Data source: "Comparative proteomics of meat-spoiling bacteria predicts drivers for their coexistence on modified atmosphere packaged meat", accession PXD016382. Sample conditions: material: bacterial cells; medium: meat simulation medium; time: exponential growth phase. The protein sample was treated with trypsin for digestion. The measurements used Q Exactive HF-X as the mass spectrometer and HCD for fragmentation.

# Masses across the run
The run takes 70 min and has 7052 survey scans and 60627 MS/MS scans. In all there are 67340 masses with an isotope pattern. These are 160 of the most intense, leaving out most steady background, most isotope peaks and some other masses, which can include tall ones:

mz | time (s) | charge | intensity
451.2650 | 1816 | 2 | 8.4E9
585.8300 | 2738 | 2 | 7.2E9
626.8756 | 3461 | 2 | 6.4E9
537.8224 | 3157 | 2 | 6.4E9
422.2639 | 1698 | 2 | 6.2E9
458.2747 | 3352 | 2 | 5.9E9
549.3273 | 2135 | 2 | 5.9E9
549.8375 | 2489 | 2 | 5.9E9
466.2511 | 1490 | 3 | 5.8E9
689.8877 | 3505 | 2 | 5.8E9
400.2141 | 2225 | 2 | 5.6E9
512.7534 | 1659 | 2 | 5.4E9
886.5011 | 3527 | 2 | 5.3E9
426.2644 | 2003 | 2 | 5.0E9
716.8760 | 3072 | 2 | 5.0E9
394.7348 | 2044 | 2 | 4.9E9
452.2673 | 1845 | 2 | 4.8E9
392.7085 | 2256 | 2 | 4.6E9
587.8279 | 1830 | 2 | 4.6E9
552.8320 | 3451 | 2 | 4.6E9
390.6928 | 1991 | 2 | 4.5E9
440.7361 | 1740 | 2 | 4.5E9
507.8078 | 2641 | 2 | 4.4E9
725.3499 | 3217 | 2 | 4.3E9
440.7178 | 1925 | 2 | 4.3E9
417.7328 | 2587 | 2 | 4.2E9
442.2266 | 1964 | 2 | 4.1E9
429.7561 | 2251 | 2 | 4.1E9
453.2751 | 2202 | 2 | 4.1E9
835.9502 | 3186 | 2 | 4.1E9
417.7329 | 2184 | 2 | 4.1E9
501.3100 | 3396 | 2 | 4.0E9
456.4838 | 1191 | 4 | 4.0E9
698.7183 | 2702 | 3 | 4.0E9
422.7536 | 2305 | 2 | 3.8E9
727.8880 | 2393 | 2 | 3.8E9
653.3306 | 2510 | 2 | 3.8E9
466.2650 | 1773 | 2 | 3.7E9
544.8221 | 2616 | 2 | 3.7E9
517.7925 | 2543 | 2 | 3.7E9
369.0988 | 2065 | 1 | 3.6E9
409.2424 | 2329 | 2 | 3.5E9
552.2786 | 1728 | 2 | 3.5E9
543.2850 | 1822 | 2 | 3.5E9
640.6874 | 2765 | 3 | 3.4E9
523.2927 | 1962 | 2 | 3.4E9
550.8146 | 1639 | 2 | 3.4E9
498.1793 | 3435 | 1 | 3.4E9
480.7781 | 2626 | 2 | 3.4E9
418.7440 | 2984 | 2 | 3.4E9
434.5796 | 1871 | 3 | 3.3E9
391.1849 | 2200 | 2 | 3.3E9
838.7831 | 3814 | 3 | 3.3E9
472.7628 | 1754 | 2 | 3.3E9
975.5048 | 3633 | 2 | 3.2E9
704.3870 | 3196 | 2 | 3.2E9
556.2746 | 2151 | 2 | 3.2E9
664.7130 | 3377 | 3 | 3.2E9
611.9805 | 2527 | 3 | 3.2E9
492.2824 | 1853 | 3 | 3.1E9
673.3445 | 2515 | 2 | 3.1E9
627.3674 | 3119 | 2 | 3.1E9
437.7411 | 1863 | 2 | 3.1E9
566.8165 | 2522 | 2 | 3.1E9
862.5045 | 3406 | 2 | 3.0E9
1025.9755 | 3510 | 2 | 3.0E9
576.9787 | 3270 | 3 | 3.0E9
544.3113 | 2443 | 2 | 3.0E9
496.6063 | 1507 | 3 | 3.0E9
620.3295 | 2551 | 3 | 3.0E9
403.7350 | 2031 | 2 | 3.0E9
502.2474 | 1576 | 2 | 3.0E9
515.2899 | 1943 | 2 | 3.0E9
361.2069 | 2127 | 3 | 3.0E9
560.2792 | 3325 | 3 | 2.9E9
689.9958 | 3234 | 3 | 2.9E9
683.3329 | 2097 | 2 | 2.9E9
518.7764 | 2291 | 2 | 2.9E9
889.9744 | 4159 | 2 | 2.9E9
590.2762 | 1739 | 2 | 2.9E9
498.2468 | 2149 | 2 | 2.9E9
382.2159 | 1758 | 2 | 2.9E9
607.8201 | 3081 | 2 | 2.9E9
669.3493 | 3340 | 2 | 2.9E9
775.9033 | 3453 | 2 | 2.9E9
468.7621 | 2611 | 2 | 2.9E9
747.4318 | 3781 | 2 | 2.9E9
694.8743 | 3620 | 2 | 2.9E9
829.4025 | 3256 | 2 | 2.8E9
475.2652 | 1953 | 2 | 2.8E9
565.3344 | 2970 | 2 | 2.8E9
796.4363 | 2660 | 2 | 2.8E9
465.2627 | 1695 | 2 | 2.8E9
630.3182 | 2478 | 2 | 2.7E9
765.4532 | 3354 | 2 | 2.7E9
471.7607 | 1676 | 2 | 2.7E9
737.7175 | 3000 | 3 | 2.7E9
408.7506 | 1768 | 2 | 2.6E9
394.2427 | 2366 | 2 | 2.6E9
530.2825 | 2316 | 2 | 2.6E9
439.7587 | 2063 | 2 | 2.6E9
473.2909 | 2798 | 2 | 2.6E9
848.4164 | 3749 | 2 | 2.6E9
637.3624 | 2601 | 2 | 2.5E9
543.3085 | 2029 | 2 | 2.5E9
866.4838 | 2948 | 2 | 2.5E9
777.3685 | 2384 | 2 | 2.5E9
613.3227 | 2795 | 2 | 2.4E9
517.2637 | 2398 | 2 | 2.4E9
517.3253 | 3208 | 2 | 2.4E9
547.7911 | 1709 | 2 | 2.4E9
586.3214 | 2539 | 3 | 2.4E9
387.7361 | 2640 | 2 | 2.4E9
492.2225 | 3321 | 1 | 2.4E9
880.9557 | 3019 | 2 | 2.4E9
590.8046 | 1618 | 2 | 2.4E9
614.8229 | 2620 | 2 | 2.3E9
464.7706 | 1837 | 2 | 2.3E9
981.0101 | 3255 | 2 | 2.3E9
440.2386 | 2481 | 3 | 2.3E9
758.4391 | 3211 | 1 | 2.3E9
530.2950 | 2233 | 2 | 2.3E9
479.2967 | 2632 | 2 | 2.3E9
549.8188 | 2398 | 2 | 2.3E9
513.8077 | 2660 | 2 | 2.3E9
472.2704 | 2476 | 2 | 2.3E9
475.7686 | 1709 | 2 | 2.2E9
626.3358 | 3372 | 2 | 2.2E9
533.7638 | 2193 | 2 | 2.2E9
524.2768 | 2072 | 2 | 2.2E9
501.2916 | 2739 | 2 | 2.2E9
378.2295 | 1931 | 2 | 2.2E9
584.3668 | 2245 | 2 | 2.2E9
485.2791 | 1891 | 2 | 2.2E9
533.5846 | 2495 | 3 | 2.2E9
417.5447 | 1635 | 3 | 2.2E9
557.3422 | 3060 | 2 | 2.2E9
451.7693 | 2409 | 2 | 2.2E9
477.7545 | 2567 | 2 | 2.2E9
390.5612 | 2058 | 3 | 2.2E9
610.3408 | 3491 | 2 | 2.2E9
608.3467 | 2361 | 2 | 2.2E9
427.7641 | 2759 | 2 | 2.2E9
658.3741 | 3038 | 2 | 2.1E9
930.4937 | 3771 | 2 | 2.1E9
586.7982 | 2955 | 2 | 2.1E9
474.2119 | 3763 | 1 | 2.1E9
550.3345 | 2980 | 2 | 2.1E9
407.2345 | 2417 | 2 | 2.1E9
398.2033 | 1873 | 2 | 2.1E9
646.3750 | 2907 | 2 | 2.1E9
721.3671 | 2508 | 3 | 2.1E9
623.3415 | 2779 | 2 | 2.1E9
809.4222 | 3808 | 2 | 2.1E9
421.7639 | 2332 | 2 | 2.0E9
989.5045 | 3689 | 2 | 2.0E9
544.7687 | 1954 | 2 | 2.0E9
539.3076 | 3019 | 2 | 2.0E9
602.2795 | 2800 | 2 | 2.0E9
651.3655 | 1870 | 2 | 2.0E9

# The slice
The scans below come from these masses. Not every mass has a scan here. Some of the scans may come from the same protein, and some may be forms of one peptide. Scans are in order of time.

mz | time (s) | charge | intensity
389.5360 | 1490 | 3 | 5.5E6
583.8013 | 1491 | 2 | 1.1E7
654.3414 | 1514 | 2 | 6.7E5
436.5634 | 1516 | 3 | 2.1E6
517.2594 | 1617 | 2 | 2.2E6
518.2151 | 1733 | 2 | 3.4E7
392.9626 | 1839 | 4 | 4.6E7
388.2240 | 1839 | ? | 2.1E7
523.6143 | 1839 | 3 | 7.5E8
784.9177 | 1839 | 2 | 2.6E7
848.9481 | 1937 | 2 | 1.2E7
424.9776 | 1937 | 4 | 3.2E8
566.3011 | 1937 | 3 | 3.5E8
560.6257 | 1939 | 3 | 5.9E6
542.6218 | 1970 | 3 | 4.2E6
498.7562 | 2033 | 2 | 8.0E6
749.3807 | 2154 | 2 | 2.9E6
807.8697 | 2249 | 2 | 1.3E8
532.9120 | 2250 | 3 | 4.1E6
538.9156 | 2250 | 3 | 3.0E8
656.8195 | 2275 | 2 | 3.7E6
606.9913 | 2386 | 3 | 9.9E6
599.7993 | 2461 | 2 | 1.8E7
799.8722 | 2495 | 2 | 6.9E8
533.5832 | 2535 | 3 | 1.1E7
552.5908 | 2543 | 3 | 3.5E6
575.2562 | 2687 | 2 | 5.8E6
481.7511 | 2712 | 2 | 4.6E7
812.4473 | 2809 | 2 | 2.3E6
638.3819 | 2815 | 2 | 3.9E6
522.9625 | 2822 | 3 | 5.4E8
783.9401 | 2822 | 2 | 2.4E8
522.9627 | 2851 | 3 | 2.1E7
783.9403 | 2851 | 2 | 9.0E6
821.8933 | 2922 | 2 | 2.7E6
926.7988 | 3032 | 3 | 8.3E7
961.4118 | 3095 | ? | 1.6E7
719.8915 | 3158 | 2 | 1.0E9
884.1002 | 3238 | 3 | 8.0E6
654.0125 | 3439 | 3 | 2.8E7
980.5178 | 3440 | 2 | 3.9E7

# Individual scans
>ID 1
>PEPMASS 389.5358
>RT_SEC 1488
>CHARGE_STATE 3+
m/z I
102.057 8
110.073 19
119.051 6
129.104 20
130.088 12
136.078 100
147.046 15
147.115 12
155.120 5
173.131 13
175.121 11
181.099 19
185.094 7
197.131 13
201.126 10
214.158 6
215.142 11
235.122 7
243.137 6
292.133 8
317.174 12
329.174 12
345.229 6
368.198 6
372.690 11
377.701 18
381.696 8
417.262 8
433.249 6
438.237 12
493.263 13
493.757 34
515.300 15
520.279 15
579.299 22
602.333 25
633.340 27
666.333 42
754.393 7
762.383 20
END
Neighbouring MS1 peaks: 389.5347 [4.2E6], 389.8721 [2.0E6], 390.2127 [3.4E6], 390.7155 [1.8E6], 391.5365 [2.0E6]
Peaks accounted for:
175.121	y1
417.262	y3
633.340	y5
317.174	y5++
762.383	y6
381.696	y6++
438.237	y7++
292.133	b2
372.690	y6-H2O++
493.263	y8-H2O++
493.757	y8-NH3++
215.142	internal-IE-CO
243.137	internal-IE
102.057	imm E
136.078	imm Y
Candidate: YQIESENKR (near certain, 99%)
Source protein: Predicted phosphoesterase or phosphohydrolase (C122C_0439, A0ABP2B4C1)

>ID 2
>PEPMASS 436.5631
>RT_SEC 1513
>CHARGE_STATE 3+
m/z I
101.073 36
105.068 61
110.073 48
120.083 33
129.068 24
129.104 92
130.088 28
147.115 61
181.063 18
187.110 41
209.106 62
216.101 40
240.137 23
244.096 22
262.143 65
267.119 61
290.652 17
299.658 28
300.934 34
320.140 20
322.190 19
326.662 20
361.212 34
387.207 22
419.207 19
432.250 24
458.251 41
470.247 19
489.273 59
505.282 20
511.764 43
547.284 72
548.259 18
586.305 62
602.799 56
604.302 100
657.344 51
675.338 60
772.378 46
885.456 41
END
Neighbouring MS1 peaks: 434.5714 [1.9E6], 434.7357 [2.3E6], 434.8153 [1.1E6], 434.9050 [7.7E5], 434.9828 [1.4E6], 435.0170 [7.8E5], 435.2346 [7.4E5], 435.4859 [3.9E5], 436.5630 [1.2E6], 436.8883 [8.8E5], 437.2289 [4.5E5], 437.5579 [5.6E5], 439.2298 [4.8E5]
Peaks accounted for:
147.115	y1
262.143	y2
361.212	y3
432.250	y4
489.273	y5
604.302	y6
675.338	y7
505.282	b4
129.104	y1-H2O
130.088	y1-NH3
240.137	b2-NH3
387.207	b3-NH3
101.073	a1
244.096	internal-ADG
120.083	imm F
Candidate: QKFTQADGAVDK (near certain, 99%)
Source protein: Large ribosomal subunit protein bL31B (rpmE2, A0AB35FXY5)

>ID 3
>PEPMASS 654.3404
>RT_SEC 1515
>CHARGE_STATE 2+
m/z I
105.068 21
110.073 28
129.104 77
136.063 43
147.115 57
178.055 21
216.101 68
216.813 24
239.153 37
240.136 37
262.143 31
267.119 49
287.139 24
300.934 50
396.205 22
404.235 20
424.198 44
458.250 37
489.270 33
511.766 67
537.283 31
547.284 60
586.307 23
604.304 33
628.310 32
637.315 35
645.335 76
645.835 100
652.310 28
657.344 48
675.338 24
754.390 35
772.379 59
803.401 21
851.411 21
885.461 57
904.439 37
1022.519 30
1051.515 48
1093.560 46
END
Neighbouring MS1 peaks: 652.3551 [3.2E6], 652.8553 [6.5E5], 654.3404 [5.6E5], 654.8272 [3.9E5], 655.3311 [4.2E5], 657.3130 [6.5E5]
The same neutral mass as scan 2, in a different charge state and at about the same time. The peaks in common include scan 2's y1, y2, y5, y6 and y7.
Peaks accounted for:
147.115	y1
262.143	y2
489.270	y5
604.304	y6
675.338	y7
803.401	y8
904.439	y9
1051.515	y10
404.235	b3
129.104	y1-H2O
239.153	b2-H2O
240.136	b2-NH3
645.335	precursor-H2O++
645.835	precursor-NH3++
Candidate: QKFTQADGAVDK (near certain, 99%)
Source protein: Large ribosomal subunit protein bL31B (rpmE2, A0AB35FXY5)

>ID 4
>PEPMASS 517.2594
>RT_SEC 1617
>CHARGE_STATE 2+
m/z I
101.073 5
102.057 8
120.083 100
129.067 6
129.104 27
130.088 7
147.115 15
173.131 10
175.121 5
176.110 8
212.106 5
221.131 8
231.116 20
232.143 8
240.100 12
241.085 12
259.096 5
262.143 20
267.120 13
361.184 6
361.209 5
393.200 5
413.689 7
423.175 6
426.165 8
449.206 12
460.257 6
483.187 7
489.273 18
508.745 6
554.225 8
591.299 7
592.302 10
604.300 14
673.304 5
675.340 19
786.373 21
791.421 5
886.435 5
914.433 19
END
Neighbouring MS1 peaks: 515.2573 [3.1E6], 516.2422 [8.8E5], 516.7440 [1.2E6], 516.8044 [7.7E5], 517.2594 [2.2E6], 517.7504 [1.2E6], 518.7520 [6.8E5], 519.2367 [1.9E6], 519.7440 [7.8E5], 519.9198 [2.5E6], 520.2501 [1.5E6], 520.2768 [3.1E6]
Compared with scan 3, this peptide measures about 274.16 Da lighter. Recurring here: that scan's y1, y2, y5, y6 and y7.
Peaks accounted for:
147.115	y1
262.143	y2
361.209	y3
489.273	y5
604.300	y6
675.340	y7
886.435	y9
231.116	b2
673.304	b7
129.104	y1-H2O
130.088	y1-NH3
786.373	y8-NH3
393.200	y8-H2O++
508.745	precursor-NH3++
129.067	internal-GA
212.106	internal-T(-18.01)Q
101.073	imm Q
120.083	imm F
Candidate: FT(-18.01)QADGAVDK (very likely, 90%)
Source protein: Large ribosomal subunit protein bL31B (rpmE2, A0AB35FXY5)

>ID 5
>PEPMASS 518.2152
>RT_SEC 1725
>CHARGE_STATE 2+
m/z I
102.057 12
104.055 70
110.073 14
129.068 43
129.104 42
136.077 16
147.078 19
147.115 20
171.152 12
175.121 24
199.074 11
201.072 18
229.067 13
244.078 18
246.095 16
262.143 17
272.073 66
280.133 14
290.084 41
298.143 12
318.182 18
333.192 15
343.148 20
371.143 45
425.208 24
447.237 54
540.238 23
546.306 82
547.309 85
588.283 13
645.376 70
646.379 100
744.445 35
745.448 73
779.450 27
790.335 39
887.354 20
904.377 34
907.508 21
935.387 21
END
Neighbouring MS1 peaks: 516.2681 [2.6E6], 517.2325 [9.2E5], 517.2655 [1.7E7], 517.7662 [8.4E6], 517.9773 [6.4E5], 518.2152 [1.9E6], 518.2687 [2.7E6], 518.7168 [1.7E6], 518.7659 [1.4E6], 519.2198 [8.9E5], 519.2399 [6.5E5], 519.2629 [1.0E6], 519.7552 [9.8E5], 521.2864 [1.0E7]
Peaks accounted for:
147.115	y1
262.143	y2
425.208	y3
540.238	y4
790.335	y6
904.377	y7
246.095	b2
129.104	y1-H2O
343.148	y5-H2O++
887.354	y7-NH3
229.067	b2-NH3
104.055	imm M
136.077	imm Y
Candidate: MNSYDYDK (near certain, 99%)
Source protein: YslB family protein (KIJ12_08885, A0A9Q3XTM6)

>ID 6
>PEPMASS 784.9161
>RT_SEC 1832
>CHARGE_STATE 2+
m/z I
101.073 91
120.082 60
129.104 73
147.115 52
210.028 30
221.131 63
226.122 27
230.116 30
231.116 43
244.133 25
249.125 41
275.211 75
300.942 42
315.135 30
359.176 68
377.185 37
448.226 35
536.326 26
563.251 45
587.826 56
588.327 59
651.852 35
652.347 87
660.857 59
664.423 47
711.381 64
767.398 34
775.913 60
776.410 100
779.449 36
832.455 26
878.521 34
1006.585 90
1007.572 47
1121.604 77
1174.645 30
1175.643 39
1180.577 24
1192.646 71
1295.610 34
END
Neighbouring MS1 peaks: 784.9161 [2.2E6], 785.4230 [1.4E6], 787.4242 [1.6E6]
Peaks accounted for:
147.115	y1
275.211	y2
536.326	y4
664.423	y5
779.449	y6
878.521	y7
1006.585	y9
1121.604	y10
1192.646	y11
660.857	y12++
711.381	y13++
249.125	b2
377.185	b3
448.226	b4
563.251	b5
1180.577	b11
129.104	y1-H2O
1174.645	y11-H2O
587.826	y11-H2O++
651.852	y12-H2O++
652.347	y12-NH3++
231.116	b2-H2O
359.176	b3-H2O
221.131	a2
775.913	precursor-H2O++
776.410	precursor-NH3++
230.116	internal-TQ
244.133	internal-DK
315.135	internal-QAD
101.073	imm Q
120.082	imm F
588.327	y11-H2O++ 13C
1175.643	y11-H2O 13C
Candidate: FTQADGAVDKFNKK (near certain, 99%)
Source protein: Large ribosomal subunit protein bL31B (rpmE2, A0AB35FXY5)

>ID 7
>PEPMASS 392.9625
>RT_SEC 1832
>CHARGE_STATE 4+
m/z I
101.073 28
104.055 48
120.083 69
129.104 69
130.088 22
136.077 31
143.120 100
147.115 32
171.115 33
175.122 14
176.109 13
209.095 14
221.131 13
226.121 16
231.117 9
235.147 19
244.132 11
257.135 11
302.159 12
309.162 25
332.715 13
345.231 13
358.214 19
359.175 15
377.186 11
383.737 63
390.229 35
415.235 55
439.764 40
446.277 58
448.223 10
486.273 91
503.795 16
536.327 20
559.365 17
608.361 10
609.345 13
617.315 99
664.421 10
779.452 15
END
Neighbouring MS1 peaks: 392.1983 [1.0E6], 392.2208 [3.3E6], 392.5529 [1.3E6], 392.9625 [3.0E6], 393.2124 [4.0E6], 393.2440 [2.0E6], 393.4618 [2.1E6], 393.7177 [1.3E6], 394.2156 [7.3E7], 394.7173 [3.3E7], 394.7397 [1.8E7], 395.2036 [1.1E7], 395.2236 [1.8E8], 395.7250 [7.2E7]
The same neutral mass as scan 6, at another charge and at about the same time. The peaks in common include scan 6's b3, b4, y1, y4, y5 and y6.
Peaks accounted for:
147.115	y1
536.327	y4
664.421	y5
332.715	y5++
779.452	y6
390.229	y6++
439.764	y7++
503.795	y9++
377.186	b3
448.223	b4
129.104	y1-H2O
130.088	y1-NH3
231.117	b2-H2O
359.175	b3-H2O
221.131	a2
101.073	imm Q
120.083	imm F
Candidate: FTQADGAVDKFNKK (near certain, 99%)
Source protein: Large ribosomal subunit protein bL31B (rpmE2, A0AB35FXY5)

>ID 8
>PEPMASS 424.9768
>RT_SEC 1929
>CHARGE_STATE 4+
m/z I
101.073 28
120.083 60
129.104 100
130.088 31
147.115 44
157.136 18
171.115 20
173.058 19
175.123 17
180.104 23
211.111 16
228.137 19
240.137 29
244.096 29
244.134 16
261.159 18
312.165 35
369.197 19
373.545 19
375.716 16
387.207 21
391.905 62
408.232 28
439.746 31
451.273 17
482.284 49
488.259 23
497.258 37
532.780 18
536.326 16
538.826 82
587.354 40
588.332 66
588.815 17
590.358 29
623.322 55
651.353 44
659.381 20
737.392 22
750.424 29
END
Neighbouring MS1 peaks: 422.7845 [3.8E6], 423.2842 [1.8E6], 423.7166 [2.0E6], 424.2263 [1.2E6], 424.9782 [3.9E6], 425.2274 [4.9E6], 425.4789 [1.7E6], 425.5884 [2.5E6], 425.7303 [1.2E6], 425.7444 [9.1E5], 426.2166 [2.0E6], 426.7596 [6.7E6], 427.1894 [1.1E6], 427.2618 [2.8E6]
Compared with scan 2, the neutral mass is about 389.21 Da heavier. Recurring here: scan 2's y1. Moved by the same mass: scan 2's y2 to 651.353 (y5 here), y3 to 750.424 (y6 here).
Peaks accounted for:
147.115	y1
261.159	y2
408.232	y3
536.326	y4
651.353	y5
750.424	y6
375.716	y6++
439.746	y8++
497.258	y9++
532.780	y10++
129.104	y1-H2O
130.088	y1-NH3
244.134	y2-NH3
240.137	b2-NH3
387.207	b3-NH3
488.259	b4-NH3
101.073	a1
228.137	internal-GAV
244.096	internal-ADG
120.083	imm F
Candidate: QKFTQADGAVDKFNK (near certain, 99%)
Source protein: Large ribosomal subunit protein bL31B (rpmE2, A0AB35FXY5)

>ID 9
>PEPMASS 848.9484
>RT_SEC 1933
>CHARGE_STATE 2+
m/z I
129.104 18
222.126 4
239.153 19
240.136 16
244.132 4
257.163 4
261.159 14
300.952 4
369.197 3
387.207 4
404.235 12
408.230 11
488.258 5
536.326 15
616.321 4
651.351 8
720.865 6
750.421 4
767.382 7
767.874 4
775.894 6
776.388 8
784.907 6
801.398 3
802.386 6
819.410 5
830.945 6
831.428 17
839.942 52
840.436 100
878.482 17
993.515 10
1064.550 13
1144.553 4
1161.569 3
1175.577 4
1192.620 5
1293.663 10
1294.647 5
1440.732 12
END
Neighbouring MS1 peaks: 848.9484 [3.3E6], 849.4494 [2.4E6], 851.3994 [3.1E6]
The same neutral mass as scan 8, in a different charge state and at about the same time. Recurring here: scan 8's y2, y3, y4, y5 and y6.
Peaks accounted for:
261.159	y2
408.230	y3
536.326	y4
651.351	y5
750.421	y6
878.482	y8
993.515	y9
1064.550	y10
1192.620	y11
1293.663	y12
1440.732	y13
720.865	y13++
784.907	y14++
257.163	b2
404.235	b3
819.410	b7
1161.569	b11
775.894	b14++
129.104	y1-H2O
244.132	y2-NH3
1175.577	y11-NH3
239.153	b2-H2O
240.136	b2-NH3
387.207	b3-NH3
488.258	b4-NH3
616.321	b5-NH3
801.398	b7-H2O
802.386	b7-NH3
1144.553	b11-NH3
767.382	b14-NH3++
839.942	precursor-H2O++
840.436	precursor-NH3++
Candidate: QKFTQADGAVDKFNK (near certain, 99%)
Source protein: Large ribosomal subunit protein bL31B (rpmE2, A0AB35FXY5)

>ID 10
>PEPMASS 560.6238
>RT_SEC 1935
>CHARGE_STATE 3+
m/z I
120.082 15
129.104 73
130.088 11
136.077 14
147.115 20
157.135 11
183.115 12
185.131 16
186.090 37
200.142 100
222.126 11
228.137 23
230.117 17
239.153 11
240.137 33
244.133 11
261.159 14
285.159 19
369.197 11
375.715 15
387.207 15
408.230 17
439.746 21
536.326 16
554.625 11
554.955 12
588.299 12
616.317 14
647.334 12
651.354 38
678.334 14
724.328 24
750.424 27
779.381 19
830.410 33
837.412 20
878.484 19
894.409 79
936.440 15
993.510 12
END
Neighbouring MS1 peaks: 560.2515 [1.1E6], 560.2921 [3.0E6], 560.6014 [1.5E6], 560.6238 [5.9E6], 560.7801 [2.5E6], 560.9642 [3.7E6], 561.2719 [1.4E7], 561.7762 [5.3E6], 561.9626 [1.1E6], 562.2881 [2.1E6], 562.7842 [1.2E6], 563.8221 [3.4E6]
Relative to scan 8, this peptide measures about 17.03 Da lighter. Shared peaks include that scan's y1, y2, y3, y4, y5, y6, y6++ and y8++.
Peaks accounted for:
147.115	y1
261.159	y2
408.230	y3
536.326	y4
651.354	y5
750.424	y6
375.715	y6++
878.484	y8
439.746	y8++
993.510	y9
647.334	y12++
240.137	b2
387.207	b3
616.317	b5
129.104	y1-H2O
130.088	y1-NH3
244.133	y2-NH3
588.299	y11-NH3++
222.126	b2-H2O
369.197	b3-H2O
554.625	precursor-H2O+++
554.955	precursor-NH3+++
228.137	internal-GAV
120.082	imm F
Candidate: (-17.03)-QKFTQADGAVDKFNK (near certain, 99%)
Source protein: Large ribosomal subunit protein bL31B (rpmE2, A0AB35FXY5)

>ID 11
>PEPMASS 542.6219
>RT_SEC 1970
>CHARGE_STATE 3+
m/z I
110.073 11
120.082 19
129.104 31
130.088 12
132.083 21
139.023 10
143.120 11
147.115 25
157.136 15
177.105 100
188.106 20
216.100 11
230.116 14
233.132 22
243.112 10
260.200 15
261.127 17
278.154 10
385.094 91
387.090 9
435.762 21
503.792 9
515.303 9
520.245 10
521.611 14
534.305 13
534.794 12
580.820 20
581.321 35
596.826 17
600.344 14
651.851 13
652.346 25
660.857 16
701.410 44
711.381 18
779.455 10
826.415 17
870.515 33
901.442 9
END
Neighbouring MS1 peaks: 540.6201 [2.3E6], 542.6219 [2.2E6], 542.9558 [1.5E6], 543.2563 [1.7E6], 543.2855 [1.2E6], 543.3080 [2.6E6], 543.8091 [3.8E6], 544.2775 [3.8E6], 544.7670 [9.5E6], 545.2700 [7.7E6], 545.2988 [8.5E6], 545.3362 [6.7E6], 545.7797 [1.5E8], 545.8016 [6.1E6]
Peaks accounted for:
147.115	y1
779.455	y6
503.792	y9++
596.826	y11++
660.857	y12++
711.381	y13++
129.104	y1-H2O
130.088	y1-NH3
651.851	y12-H2O++
652.346	y12-NH3++
177.105	a1
278.154	a2
120.082	imm F
Candidate: (+57.02)-FTQADGAVDKFNKK (long shot, 35%)
Source protein: Large ribosomal subunit protein bL31B (rpmE2, A0AB35FXY5), if the peptide is right

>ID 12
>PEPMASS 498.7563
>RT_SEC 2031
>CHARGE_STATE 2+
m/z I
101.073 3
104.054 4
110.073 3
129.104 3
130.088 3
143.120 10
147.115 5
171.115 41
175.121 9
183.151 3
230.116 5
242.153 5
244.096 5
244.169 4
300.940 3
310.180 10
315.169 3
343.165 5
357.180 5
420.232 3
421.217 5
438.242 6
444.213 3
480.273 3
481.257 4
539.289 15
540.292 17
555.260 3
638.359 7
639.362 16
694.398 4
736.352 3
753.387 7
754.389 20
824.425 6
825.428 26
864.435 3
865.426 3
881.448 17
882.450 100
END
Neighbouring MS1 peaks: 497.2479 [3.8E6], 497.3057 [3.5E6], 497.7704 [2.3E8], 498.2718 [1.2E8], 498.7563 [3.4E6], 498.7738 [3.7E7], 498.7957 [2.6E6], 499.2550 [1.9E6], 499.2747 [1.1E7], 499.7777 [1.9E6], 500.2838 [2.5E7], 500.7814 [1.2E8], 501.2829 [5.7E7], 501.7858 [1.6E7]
Peaks accounted for:
147.115	y1
244.169	y2
694.398	y6
129.104	y1-H2O
130.088	y1-NH3
104.054	imm M
110.073	imm H
Candidate: (+43.01)-MQAEIHPK (long shot, 35%)
Source protein: Large ribosomal subunit protein bL31B (rpmE2, A0AB35FXY5), if the peptide is right

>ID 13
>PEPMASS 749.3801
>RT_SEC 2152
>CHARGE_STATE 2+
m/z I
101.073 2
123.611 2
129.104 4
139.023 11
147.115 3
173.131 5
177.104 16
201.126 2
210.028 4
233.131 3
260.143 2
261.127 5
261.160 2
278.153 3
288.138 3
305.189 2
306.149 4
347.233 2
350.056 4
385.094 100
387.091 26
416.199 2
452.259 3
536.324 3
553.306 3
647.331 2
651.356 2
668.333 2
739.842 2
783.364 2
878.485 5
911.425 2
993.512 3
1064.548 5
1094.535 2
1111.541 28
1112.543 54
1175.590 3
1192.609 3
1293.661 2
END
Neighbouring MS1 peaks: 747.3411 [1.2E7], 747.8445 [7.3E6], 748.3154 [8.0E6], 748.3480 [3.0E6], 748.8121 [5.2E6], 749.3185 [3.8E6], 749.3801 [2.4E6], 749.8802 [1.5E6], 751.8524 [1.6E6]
Against scan 8, this peptide measures about 199.13 Da lighter. Shared peaks include scan 8's y1, y2, y4 and y5.
Peaks accounted for:
147.115	y1
261.160	y2
536.324	y4
651.356	y5
878.485	y8
993.512	y9
1064.548	y10
1192.609	y11
1293.661	y12
647.331	y12++
306.149	b2
129.104	y1-H2O
1175.590	y11-NH3
288.138	b2-H2O
416.199	b3-H2O
177.104	a1
278.153	a2
101.073	imm Q
Candidate: (+57.02)-FTQADGAVDKFNK (very likely, 85%)
Source protein: Large ribosomal subunit protein bL31B (rpmE2, A0AB35FXY5)

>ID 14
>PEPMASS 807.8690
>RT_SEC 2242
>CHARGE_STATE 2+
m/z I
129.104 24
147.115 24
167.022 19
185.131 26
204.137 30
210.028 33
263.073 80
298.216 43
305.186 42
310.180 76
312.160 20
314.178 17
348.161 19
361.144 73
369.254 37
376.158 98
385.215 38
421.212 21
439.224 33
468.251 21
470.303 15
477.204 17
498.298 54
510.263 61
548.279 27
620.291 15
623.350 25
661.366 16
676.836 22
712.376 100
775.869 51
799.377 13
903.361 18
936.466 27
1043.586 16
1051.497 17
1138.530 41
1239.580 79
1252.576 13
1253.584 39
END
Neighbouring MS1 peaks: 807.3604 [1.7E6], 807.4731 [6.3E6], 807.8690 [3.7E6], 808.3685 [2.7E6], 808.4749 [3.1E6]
Peaks accounted for:
147.115	y1
204.137	y2
305.186	y3
468.251	y4
712.376	y6
936.466	y8
1051.497	y9
1138.530	y10
1239.580	y11
620.291	y11++
676.836	y12++
263.073	b2
376.158	b3
477.204	b4
903.361	b8
129.104	y1-H2O
312.160	b3-CH4SO
348.161	a3
775.869	precursor-CH4SO++
Candidate: M(+15.99)DITSDSHPFYTGK (near certain, 99%)
Source protein: Large ribosomal subunit protein bL31B (rpmE2, A0AB35FXY5)

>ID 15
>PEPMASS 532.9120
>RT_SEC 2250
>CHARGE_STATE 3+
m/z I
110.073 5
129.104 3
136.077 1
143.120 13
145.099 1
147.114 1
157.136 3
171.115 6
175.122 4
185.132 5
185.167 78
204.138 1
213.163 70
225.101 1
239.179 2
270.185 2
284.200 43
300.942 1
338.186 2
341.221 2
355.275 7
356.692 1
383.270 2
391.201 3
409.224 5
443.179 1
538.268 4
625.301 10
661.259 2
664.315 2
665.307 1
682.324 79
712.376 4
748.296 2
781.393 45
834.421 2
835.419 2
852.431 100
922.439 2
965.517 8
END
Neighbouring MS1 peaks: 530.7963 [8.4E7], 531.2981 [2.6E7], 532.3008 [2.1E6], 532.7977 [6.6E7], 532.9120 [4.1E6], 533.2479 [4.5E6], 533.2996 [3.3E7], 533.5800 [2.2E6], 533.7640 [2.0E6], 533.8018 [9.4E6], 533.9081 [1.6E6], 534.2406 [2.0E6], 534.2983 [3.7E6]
Peaks accounted for:
147.114	y1
204.138	y2
712.376	y6
356.692	y6++
661.259	b6
748.296	b7
443.179	b8++
129.104	y1-H2O
110.073	imm H
136.077	imm Y
Candidate: M(+15.99)DIT(-18.01)SDSHPFYTGK (long shot, 10%); else M(+15.99)DITS(-18.01)DSHPFYTGK (long shot, 5%); else M(+15.99)D(-18.01)ITSDSHPFYTGK (long shot, 5%); else M(+15.99)DITSD(-18.01)SHPFYTGK (long shot, 5%)
Source protein: Large ribosomal subunit protein bL31B (rpmE2, A0AB35FXY5), if the peptide is right

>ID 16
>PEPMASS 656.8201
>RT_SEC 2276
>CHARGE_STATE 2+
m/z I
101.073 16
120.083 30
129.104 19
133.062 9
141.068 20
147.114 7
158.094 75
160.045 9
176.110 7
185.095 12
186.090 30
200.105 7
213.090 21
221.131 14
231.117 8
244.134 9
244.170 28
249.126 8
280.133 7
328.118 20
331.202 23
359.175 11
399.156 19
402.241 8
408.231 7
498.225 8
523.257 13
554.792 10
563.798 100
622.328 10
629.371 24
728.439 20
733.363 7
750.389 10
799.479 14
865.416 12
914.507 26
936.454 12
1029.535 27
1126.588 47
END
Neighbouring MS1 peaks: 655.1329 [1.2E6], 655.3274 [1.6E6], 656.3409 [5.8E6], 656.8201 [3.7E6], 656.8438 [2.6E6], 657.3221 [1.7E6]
Relative to scan 6, this peptide measures about 256.19 Da lighter. Recurring here: scan 6's b2. Shifted by that mass: that scan's y4 to 280.133 (y2 here), y5 to 408.231 (y3 here), y6 to 523.257 (y4 here), y7 to 622.328 (y5 here), y9 to 750.389 (y7 here).
Peaks accounted for:
133.062	y1
280.133	y2
408.231	y3
523.257	y4
622.328	y5
750.389	y7
865.416	y8
936.454	y9
249.126	b2
733.363	y7-NH3
231.117	b2-H2O
359.175	b3-H2O
221.131	a2
101.073	imm Q
120.083	imm F
Candidate: FTQADGAVDKFN (near certain, 99%)
Source protein: Large ribosomal subunit protein bL31B (rpmE2, A0AB35FXY5)

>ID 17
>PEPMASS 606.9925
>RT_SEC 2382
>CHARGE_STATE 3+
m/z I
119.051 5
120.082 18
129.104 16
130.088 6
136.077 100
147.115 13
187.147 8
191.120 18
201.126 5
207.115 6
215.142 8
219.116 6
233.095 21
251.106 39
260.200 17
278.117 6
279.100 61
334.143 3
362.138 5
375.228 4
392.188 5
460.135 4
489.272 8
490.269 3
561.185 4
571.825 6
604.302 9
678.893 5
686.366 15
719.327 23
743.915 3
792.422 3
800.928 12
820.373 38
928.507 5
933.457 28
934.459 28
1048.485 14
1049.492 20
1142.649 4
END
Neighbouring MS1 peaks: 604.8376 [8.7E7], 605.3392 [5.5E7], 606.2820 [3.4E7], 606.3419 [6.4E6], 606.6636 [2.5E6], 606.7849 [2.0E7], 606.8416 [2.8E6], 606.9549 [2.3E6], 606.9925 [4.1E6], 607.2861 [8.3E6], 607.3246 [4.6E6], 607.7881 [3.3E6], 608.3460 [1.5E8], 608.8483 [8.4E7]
Peaks accounted for:
686.366	y6
928.507	y8
1142.649	y10
571.825	y10++
678.893	y12++
800.928	y14++
219.116	b2
334.143	b3
792.422	y14-NH3++
191.120	a2
120.082	imm F
Candidate: AFDETITINKPTANQR (very likely, 90%)
Source protein: Predicted phosphoesterase or phosphohydrolase (C122C_0439, A0ABP2B4C1)
Further peaks fit a co-eluting peptide: YDLTDDNDLK (2+), giving y1 147.115, y2 260.200, b2 279.100, y3 375.228, b3 392.188, y4 489.272, y5 604.302, y6 719.327, y7 820.373

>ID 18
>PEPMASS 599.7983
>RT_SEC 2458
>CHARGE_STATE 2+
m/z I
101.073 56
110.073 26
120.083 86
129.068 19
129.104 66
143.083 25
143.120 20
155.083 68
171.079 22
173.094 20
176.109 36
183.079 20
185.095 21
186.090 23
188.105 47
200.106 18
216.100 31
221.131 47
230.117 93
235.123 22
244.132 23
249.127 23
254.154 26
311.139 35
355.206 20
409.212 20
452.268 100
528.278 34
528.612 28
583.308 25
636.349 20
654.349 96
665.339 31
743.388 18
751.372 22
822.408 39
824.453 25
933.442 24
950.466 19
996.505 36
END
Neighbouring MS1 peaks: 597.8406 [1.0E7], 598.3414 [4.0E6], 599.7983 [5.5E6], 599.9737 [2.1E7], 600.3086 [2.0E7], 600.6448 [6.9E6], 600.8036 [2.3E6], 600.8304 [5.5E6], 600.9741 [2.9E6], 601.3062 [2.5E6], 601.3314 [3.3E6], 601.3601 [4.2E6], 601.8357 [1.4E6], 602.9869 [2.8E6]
Relative to scan 16, this peptide measures about 114.04 Da lighter. Shared peaks include that scan's b2. Shifted by that mass: scan 16's y4 to 409.212 (y3 here), y7 to 636.349 (y6 here), y8 to 751.372 (y7 here), y9 to 822.408 (y8 here).
Peaks accounted for:
409.212	y3
636.349	y6
751.372	y7
822.408	y8
950.466	y9
249.127	b2
933.442	y9-NH3
221.131	a2
101.073	imm Q
120.083	imm F
Candidate: FTQADGAVDKF (very likely, 90%)
Source protein: Large ribosomal subunit protein bL31B (rpmE2, A0AB35FXY5)

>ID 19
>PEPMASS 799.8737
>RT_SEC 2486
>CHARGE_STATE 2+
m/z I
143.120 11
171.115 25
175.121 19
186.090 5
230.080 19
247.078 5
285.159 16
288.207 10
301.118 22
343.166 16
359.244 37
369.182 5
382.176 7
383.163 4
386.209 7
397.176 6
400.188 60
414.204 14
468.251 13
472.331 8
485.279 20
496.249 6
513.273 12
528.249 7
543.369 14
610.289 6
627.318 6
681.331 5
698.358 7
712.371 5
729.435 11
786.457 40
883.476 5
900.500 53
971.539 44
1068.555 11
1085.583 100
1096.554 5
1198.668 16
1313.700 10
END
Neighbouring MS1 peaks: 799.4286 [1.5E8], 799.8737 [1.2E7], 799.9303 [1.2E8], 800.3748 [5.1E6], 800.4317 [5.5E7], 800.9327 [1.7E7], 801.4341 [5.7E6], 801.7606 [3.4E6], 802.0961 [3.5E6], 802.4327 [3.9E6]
Relative to scan 14, this peptide measures about 15.99 Da lighter. Shared peaks include scan 14's y4 and y6. Shifted by that mass: scan 14's b2 to 247.078.
Peaks accounted for:
468.251	y4
712.371	y6
247.078	b2
Candidate: MDITSDSHPFYTGK (toss-up, 60%)
Source protein: Large ribosomal subunit protein bL31B (rpmE2, A0AB35FXY5), if the peptide is right

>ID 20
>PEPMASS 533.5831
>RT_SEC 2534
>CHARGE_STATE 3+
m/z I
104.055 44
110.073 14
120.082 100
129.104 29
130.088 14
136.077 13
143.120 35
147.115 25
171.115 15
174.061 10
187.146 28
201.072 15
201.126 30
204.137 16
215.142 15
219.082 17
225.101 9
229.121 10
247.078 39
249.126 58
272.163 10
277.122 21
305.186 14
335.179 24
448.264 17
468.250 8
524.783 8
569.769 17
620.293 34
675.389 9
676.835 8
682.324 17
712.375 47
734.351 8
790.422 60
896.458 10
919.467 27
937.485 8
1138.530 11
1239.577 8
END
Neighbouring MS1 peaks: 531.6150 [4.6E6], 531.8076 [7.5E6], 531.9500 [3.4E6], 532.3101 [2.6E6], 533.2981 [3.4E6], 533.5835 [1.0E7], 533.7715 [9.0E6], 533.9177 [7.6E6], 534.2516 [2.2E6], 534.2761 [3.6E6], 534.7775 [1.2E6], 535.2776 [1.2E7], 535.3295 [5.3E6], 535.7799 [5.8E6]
Relative to scan 14, this peptide measures about 16.00 Da lighter. Shared peaks include that scan's y2, y3, y4, y6, y10, y11, y11++ and y12++. Shifted by that mass: that scan's b2 to 247.078.
Peaks accounted for:
147.115	y1
204.137	y2
305.186	y3
468.250	y4
712.375	y6
1138.530	y10
569.769	y10++
1239.577	y11
620.293	y11++
676.835	y12++
734.351	y13++
247.078	b2
129.104	y1-H2O
130.088	y1-NH3
219.082	a2
187.146	internal-IT-CO
201.126	internal-DI-CO
215.142	internal-IT
225.101	internal-SH
229.121	internal-DI
104.055	imm M
110.073	imm H
120.082	imm F
136.077	imm Y
Candidate: MDITSDSHPFYTGK (near certain, 99%)
Source protein: Large ribosomal subunit protein bL31B (rpmE2, A0AB35FXY5)
Further peaks fit a co-eluting peptide: FEDQVIGMK (2+), giving b2 277.122, y3 335.179, y4 448.264, y7 790.422, y8 919.467

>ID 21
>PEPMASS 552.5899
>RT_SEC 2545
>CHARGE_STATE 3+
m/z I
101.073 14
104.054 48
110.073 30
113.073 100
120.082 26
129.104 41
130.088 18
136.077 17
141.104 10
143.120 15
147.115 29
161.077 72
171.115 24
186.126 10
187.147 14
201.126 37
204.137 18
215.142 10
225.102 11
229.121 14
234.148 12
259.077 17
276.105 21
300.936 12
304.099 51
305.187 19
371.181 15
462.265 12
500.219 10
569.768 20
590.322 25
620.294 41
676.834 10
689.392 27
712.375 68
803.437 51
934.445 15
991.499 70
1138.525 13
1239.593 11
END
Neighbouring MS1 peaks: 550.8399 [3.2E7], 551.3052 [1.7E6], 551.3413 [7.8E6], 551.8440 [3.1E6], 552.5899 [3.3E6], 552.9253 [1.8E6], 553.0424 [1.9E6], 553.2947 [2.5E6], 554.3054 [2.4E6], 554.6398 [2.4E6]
Compared with scan 20, the neutral mass is about 57.02 Da heavier. Recurring here: that scan's y2, y3, y6, y10, y10++, y11, y11++ and y12++. Moved by the same mass: that scan's b2 to 304.099.
Peaks accounted for:
147.115	y1
204.137	y2
305.187	y3
712.375	y6
1138.525	y10
569.768	y10++
1239.593	y11
620.294	y11++
676.834	y12++
304.099	b2
129.104	y1-H2O
130.088	y1-NH3
186.126	y2-H2O
500.219	b4-H2O
161.077	a1
276.105	a2
187.147	internal-IT-CO
201.126	internal-DI-CO
215.142	internal-IT
225.102	internal-SH
229.121	internal-DI
104.054	imm M
110.073	imm H
120.082	imm F
136.077	imm Y
Candidate: (+57.02)-MDITSDSHPFYTGK (likely, 65%); else MD(+57.02)ITSDSHPFYTGK (long shot, 10%)
Source protein: Large ribosomal subunit protein bL31B (rpmE2, A0AB35FXY5), if the peptide is right

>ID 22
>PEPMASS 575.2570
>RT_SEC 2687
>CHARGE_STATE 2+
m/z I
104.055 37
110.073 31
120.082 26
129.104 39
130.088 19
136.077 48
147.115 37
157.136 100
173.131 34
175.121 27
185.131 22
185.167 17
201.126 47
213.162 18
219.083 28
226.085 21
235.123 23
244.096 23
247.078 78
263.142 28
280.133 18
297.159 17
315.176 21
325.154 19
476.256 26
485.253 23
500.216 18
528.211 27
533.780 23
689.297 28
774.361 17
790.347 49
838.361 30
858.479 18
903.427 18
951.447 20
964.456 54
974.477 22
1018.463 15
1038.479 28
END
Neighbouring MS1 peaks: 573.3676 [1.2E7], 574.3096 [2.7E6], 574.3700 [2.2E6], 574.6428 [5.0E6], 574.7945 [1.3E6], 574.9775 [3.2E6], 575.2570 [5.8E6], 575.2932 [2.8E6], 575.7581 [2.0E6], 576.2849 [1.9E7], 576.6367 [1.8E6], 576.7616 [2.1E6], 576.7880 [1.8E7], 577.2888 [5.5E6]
Relative to scan 20, this peptide measures about 449.23 Da lighter. The peaks in common include scan 20's b2. Shifted by that mass: that scan's y6 to 263.142 (y2 here), y10 to 689.297 (y6 here), y11 to 790.347 (y7 here).
Peaks accounted for:
263.142	y2
689.297	y6
790.347	y7
903.427	y8
1018.463	y9
247.078	b2
219.083	a2
104.055	imm M
110.073	imm H
120.082	imm F
Candidate: MDITSDSHPF (near certain, 99%)
Source protein: Large ribosomal subunit protein bL31B (rpmE2, A0AB35FXY5)

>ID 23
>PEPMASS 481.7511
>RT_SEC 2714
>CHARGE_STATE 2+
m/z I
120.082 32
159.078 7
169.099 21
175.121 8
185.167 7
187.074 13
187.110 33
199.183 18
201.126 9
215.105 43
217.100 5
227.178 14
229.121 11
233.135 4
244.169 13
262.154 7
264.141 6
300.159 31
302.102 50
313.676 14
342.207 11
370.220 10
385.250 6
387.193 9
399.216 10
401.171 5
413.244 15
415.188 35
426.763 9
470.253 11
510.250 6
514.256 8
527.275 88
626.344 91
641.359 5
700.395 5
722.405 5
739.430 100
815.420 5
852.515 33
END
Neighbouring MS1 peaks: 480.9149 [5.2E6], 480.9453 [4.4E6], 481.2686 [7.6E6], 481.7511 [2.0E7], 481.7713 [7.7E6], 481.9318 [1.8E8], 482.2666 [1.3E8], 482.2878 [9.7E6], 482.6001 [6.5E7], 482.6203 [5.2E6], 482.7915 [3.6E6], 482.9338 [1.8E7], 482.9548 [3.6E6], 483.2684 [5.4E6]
Peaks accounted for:
244.169	y2
700.395	y6
815.420	y7
120.082	imm F
Candidate: FDDIDLPK (very likely, 90%)
Source protein: YslB family protein (KIJ12_08885, A0A9Q3XTM6)

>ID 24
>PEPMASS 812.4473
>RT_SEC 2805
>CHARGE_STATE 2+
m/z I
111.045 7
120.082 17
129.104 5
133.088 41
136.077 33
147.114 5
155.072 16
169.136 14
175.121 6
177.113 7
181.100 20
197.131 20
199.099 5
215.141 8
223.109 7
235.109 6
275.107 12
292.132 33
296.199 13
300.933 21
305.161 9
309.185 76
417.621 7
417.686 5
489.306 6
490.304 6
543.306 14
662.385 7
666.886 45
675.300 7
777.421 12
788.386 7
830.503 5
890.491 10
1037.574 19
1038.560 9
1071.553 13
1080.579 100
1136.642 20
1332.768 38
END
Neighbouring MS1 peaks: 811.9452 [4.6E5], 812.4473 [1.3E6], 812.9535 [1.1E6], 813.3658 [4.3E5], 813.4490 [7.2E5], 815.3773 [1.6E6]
Peaks accounted for:
147.114	y1
490.304	y4
662.385	y6
777.421	y7
1037.574	y9
1136.642	y10
1332.768	y12
666.886	y12++
292.132	b2
129.104	y1-H2O
275.107	b2-NH3
296.199	internal-PVV
120.082	imm F
136.077	imm Y
Candidate: YQPVVFLDATTGK(+57.02)K (likely, 70%)
Source protein: Large ribosomal subunit protein bL31B (rpmE2, A0AB35FXY5), if the peptide is right

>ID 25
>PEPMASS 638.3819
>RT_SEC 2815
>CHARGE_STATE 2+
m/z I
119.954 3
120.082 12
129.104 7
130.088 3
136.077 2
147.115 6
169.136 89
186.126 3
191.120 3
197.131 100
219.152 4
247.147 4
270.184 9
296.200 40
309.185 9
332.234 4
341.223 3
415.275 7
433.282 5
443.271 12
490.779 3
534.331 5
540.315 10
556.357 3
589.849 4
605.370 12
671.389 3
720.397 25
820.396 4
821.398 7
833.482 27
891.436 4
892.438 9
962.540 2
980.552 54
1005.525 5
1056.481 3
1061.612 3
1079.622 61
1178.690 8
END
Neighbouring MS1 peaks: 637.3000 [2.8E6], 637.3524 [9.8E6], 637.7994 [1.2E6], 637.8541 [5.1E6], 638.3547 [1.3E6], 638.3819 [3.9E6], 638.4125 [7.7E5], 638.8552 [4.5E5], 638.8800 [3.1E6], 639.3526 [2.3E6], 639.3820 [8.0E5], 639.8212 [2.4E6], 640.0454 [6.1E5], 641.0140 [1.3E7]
Peaks accounted for:
147.115	y1
332.234	y3
433.282	y4
534.331	y5
605.370	y6
720.397	y7
833.482	y8
980.552	y9
490.779	y9++
1079.622	y10
540.315	y10++
1178.690	y11
589.849	y11++
197.131	b2
296.200	b3
443.271	b4
556.357	b5
671.389	b6
129.104	y1-H2O
130.088	y1-NH3
415.275	y4-H2O
962.540	y9-H2O
1061.612	y10-H2O
169.136	a2
186.126	internal-GK
219.152	internal-VF-CO
247.147	internal-VF
120.082	imm F
Candidate: PVVFLDATTGKK (very likely, 90%)
Source protein: Large ribosomal subunit protein bL31B (rpmE2, A0AB35FXY5)

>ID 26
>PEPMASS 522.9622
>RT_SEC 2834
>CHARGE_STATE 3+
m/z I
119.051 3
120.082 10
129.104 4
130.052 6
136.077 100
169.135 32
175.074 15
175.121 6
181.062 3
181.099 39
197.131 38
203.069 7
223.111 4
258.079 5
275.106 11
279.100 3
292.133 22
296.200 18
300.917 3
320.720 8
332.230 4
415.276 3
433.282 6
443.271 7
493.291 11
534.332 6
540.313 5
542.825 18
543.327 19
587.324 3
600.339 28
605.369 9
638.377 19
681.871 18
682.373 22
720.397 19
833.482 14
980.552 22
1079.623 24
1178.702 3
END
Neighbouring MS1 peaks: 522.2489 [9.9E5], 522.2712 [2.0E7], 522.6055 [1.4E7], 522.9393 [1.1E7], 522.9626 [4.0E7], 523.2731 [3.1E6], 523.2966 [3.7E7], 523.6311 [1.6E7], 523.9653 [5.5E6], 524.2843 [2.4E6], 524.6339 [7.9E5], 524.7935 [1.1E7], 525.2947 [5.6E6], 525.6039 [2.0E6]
Compared with scan 25, this peptide measures about 291.12 Da heavier. The peaks in common include scan 25's y5, y6, y7, y8, y9, y10, y10++ and y11. Moved by the same mass: that scan's b3 to 587.324 (b5 here).
Peaks accounted for:
332.230	y3
433.282	y4
534.332	y5
605.369	y6
720.397	y7
833.482	y8
980.552	y9
1079.623	y10
540.313	y10++
1178.702	y11
638.377	y12++
292.133	b2
587.324	b5
129.104	y1-H2O
415.276	y4-H2O
275.106	b2-NH3
169.135	internal-PV-CO
197.131	internal-PV
296.200	internal-PVV
443.271	internal-PVVF
120.082	imm F
136.077	imm Y
Candidate: YQPVVFLDATTGKK (near certain, 99%)
Source protein: Large ribosomal subunit protein bL31B (rpmE2, A0AB35FXY5)

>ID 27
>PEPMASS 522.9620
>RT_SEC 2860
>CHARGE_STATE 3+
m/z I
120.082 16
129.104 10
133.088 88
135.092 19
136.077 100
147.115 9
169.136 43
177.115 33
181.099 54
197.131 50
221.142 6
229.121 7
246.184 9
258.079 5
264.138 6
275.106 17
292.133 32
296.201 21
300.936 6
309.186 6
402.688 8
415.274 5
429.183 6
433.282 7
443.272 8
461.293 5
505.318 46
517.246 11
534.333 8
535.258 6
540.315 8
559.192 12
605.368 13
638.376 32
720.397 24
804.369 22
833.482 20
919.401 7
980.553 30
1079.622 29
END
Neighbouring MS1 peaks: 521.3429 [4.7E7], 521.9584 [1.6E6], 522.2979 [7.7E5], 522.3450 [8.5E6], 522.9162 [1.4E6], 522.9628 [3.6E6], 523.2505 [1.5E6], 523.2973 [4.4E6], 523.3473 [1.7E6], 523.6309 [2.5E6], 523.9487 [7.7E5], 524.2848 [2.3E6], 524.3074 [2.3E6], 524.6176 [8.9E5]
Same precursor as scan 26 and at about the same time. The peaks in common include scan 26's y5, y6, y7, y8, y9, y10, y10++ and y12++.
Peaks accounted for:
147.115	y1
433.282	y4
534.333	y5
605.368	y6
720.397	y7
833.482	y8
980.553	y9
1079.622	y10
540.315	y10++
638.376	y12++
292.133	b2
129.104	y1-H2O
415.274	y4-H2O
275.106	b2-NH3
264.138	a2
169.136	internal-PV-CO
197.131	internal-PV
229.121	internal-LD
296.201	internal-PVV
443.272	internal-PVVF
120.082	imm F
136.077	imm Y
Candidate: YQPVVFLDATTGKK (near certain, 99%)
Source protein: Large ribosomal subunit protein bL31B (rpmE2, A0AB35FXY5)

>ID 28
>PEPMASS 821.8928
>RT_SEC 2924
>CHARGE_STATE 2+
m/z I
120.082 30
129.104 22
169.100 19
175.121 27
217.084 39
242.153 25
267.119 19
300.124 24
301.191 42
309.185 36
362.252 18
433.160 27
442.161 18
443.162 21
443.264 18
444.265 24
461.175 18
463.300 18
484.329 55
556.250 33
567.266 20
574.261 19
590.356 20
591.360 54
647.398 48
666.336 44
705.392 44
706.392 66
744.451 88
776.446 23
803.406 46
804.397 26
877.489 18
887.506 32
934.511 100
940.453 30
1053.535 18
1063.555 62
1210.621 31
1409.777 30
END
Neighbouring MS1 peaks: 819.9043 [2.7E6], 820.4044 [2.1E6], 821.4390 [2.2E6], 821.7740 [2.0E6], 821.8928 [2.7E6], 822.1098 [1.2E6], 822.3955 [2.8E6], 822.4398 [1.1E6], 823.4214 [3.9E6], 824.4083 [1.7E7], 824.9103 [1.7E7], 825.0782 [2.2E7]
Peaks accounted for:
175.121	y1
484.329	y4
647.398	y5
776.446	y6
877.489	y7
934.511	y8
1063.555	y9
1210.621	y10
217.084	b2
433.160	b4
300.124	b3-H2O
120.082	imm F
Candidate: DTTDFEGTEYPVIR (near certain, 99%)
Source protein: Large ribosomal subunit protein bL31B (rpmE2, A0AB35FXY5)

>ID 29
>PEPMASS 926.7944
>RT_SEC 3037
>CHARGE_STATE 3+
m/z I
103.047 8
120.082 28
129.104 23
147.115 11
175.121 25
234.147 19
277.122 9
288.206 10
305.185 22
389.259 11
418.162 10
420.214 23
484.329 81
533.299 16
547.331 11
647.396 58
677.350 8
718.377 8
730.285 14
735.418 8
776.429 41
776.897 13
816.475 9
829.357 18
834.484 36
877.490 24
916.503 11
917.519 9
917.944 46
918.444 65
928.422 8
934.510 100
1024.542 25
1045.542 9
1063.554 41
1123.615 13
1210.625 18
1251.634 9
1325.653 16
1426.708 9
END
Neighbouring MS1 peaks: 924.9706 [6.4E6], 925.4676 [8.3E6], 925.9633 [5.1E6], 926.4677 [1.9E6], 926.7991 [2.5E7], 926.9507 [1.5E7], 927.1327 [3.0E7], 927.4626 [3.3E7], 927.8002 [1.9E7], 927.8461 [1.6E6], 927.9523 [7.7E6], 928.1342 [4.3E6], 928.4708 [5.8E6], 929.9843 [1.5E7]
Compared with scan 28, the neutral mass is about 1135.59 Da heavier. The peaks in common include that scan's y1, y4, y5, y7, y8, y9 and y10.
Peaks accounted for:
175.121	y1
288.206	y2
484.329	y4
647.396	y5
877.490	y7
934.510	y8
1063.554	y9
1210.625	y10
1325.653	y11
1426.708	y12
389.259	b3
547.331	b5
735.418	b7
834.484	b8
1251.634	b12
916.503	y8-H2O
1045.542	y9-H2O
816.475	b8-H2O
917.519	b9-H2O
277.122	internal-FE
418.162	internal-TSND
120.082	imm F
Candidate: KFLSASTVTSNDTTDFEGTEYPVIR (very likely, 90%)
Source protein: Large ribosomal subunit protein bL31B (rpmE2, A0AB35FXY5)
Further peaks fit a co-eluting peptide: EGDSFGHVYQTVIDASK (2+), giving y1 147.115, y2 234.147, y3 305.185, y4 420.214, y5 533.299, b7 730.285, b8 829.357, y9 1024.542, y10 1123.615

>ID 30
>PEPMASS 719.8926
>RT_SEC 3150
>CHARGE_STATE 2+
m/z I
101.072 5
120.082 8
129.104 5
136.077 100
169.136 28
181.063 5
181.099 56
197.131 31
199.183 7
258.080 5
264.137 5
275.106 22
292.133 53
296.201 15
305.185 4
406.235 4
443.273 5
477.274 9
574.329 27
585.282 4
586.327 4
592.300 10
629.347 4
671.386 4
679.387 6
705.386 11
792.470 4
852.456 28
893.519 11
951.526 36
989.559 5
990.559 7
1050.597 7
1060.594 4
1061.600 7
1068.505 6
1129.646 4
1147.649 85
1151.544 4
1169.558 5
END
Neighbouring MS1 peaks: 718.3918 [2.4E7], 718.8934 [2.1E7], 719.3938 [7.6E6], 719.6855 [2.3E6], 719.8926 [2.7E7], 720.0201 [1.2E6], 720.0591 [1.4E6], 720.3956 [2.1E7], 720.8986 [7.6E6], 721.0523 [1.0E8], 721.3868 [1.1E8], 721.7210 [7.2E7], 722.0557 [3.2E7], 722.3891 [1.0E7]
Compared with scan 27, this peptide measures about 128.09 Da lighter. Recurring here: that scan's b2. Shifted by that mass: that scan's y4 to 305.185 (y3 here), y5 to 406.235 (y4 here), y6 to 477.274 (y5 here), y7 to 592.300 (y6 here), y8 to 705.386 (y7 here).
Peaks accounted for:
305.185	y3
406.235	y4
477.274	y5
592.300	y6
705.386	y7
852.456	y8
951.526	y9
1050.597	y10
1147.649	y11
574.329	y11++
292.133	b2
129.104	y1-H2O
1129.646	y11-H2O
629.347	y12-H2O++
275.106	b2-NH3
264.137	a2
169.136	internal-PV-CO
197.131	internal-PV
296.201	internal-PVV
443.273	internal-PVVF
671.386	internal-PVVFLD
101.072	imm Q
120.082	imm F
136.077	imm Y
Candidate: YQPVVFLDATTGK (near certain, 99%)
Source protein: Large ribosomal subunit protein bL31B (rpmE2, A0AB35FXY5)

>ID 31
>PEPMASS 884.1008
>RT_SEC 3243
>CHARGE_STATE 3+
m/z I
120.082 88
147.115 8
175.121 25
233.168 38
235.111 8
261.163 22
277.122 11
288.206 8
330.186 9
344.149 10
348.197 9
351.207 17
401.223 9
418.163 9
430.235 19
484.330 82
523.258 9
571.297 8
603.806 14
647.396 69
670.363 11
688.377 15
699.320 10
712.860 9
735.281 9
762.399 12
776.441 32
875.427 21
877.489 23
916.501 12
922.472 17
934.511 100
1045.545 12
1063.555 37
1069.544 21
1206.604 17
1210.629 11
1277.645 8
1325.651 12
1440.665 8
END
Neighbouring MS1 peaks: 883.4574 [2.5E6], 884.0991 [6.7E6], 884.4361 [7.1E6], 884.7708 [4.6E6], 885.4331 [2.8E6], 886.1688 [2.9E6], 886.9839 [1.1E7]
Compared with scan 29, this peptide measures about 128.08 Da lighter. Recurring here: scan 29's y2, y4, y5, y7, y8, y9, y10 and y11.
Peaks accounted for:
175.121	y1
288.206	y2
484.330	y4
647.396	y5
776.441	y6
877.489	y7
934.511	y8
1063.555	y9
1210.629	y10
1325.651	y11
261.163	b2
348.197	b3
1440.665	b14
916.501	y8-H2O
1045.545	y9-H2O
330.186	b3-H2O
401.223	b4-H2O
688.377	b7-H2O
233.168	a2
277.122	internal-FE
418.163	internal-TSND
120.082	imm F
Candidate: FLSASTVTSNDTTDFEGTEYPVIR (near certain, 99%)
Source protein: Large ribosomal subunit protein bL31B (rpmE2, A0AB35FXY5)

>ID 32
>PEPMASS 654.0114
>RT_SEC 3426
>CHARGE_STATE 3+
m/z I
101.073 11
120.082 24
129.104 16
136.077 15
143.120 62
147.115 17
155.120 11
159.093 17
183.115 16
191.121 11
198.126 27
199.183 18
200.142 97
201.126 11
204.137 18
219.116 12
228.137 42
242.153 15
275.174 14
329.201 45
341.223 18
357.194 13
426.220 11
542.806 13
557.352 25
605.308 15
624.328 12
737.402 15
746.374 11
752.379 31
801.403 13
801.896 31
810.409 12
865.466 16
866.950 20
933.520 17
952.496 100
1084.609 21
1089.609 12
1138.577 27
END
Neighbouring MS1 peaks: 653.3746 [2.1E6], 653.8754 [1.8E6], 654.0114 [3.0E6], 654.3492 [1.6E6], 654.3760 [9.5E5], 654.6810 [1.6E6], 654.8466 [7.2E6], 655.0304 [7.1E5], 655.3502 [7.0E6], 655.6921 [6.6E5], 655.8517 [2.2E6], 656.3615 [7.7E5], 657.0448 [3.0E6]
Peaks accounted for:
147.115	y1
204.137	y2
275.174	y3
624.328	y5
737.402	y6
1084.609	y9
542.806	y9++
746.374	y12++
810.409	y13++
866.950	y14++
228.137	b2
341.223	b3
129.104	y1-H2O
801.403	y13-H2O++
801.896	y13-NH3++
200.142	a2
242.153	internal-LQ
101.073	imm Q
136.077	imm Y
159.093	imm W
Candidate: NLLQEDYPHILYWAGK (near certain, 99%)
Source protein: YslB family protein (KIJ12_08885, A0A9Q3XTM6)

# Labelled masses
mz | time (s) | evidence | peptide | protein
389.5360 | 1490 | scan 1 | YQIESENKR | Predicted phosphoesterase or phosphohydrolase (A0ABP2B4C1)
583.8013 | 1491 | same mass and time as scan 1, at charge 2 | YQIESENKR | Predicted phosphoesterase or phosphohydrolase (A0ABP2B4C1)
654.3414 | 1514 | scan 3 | QKFTQADGAVDK | rpmE2
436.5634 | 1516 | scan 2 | QKFTQADGAVDK | rpmE2
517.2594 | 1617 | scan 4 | FT(-18.01)QADGAVDK | rpmE2
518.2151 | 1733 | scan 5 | MNSYDYDK | YslB family protein (A0A9Q3XTM6)
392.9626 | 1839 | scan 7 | FTQADGAVDKFNKK | rpmE2
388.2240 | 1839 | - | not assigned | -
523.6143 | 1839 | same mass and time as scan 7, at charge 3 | FTQADGAVDKFNKK | rpmE2
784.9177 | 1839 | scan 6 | FTQADGAVDKFNKK | rpmE2
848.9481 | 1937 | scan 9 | QKFTQADGAVDKFNK | rpmE2
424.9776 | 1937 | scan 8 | QKFTQADGAVDKFNK | rpmE2
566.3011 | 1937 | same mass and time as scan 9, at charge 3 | QKFTQADGAVDKFNK | rpmE2
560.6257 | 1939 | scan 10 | (-17.03)-QKFTQADGAVDKFNK | rpmE2
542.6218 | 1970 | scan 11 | (+57.02)-FTQADGAVDKFNKK (only a guess) | rpmE2, if the peptide is right
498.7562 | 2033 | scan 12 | (+43.01)-MQAEIHPK (only a guess) | rpmE2, if the peptide is right
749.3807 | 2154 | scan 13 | (+57.02)-FTQADGAVDKFNK | rpmE2
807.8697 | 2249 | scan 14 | M(+15.99)DITSDSHPFYTGK | rpmE2
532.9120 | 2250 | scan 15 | M(+15.99)DIT(-18.01)SDSHPFYTGK (only a guess) | rpmE2, if the peptide is right
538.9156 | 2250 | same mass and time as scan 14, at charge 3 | M(+15.99)DITSDSHPFYTGK | rpmE2
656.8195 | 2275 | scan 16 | FTQADGAVDKFN | rpmE2
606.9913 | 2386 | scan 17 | AFDETITINKPTANQR | Predicted phosphoesterase or phosphohydrolase (A0ABP2B4C1)
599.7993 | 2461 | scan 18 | FTQADGAVDKF | rpmE2
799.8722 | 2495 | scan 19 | MDITSDSHPFYTGK (uncertain) | rpmE2, if the peptide is right
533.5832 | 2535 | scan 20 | MDITSDSHPFYTGK | rpmE2
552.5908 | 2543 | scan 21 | (+57.02)-MDITSDSHPFYTGK (uncertain) | rpmE2, if the peptide is right
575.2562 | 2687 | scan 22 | MDITSDSHPF | rpmE2
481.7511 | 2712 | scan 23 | FDDIDLPK | YslB family protein (A0A9Q3XTM6)
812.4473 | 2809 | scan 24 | YQPVVFLDATTGK(+57.02)K (uncertain) | rpmE2, if the peptide is right
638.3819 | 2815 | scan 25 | PVVFLDATTGKK | rpmE2
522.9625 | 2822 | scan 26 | YQPVVFLDATTGKK | rpmE2
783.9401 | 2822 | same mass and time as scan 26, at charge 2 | YQPVVFLDATTGKK | rpmE2
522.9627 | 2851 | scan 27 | YQPVVFLDATTGKK | rpmE2
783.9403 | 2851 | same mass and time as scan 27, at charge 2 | YQPVVFLDATTGKK | rpmE2
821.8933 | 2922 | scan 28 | DTTDFEGTEYPVIR | rpmE2
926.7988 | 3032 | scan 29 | KFLSASTVTSNDTTDFEGTEYPVIR | rpmE2
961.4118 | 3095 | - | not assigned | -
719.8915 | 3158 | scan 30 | YQPVVFLDATTGK | rpmE2
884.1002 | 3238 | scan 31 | FLSASTVTSNDTTDFEGTEYPVIR | rpmE2
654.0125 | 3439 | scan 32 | NLLQEDYPHILYWAGK | YslB family protein (A0A9Q3XTM6)
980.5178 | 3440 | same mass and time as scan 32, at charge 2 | NLLQEDYPHILYWAGK | YslB family protein (A0A9Q3XTM6)

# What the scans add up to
- Scans 1 and 17: 2 peptides of Predicted phosphoesterase or phosphohydrolase (C122C_0439, A0ABP2B4C1). These scans cover residues 192-200 and 208-223 of its 286 residues.
- Scans 2, 3, 4, 6, 7, 8, 9, 10, 13, 14, 16, 18, 20, 22, 25, 26, 27, 28, 29, 30 and 31: 15 peptides of Large ribosomal subunit protein bL31B (rpmE2, A0AB35FXY5). These scans cover residues 9-76 of its 88 residues. Scans 11, 12, 15, 19, 21 and 24 may belong here too.
- Scans 5, 23 and 32: 3 peptides of YslB family protein (KIJ12_08885, A0A9Q3XTM6). These scans cover residues 1-8, 31-46 and 199-206 of its 239 residues.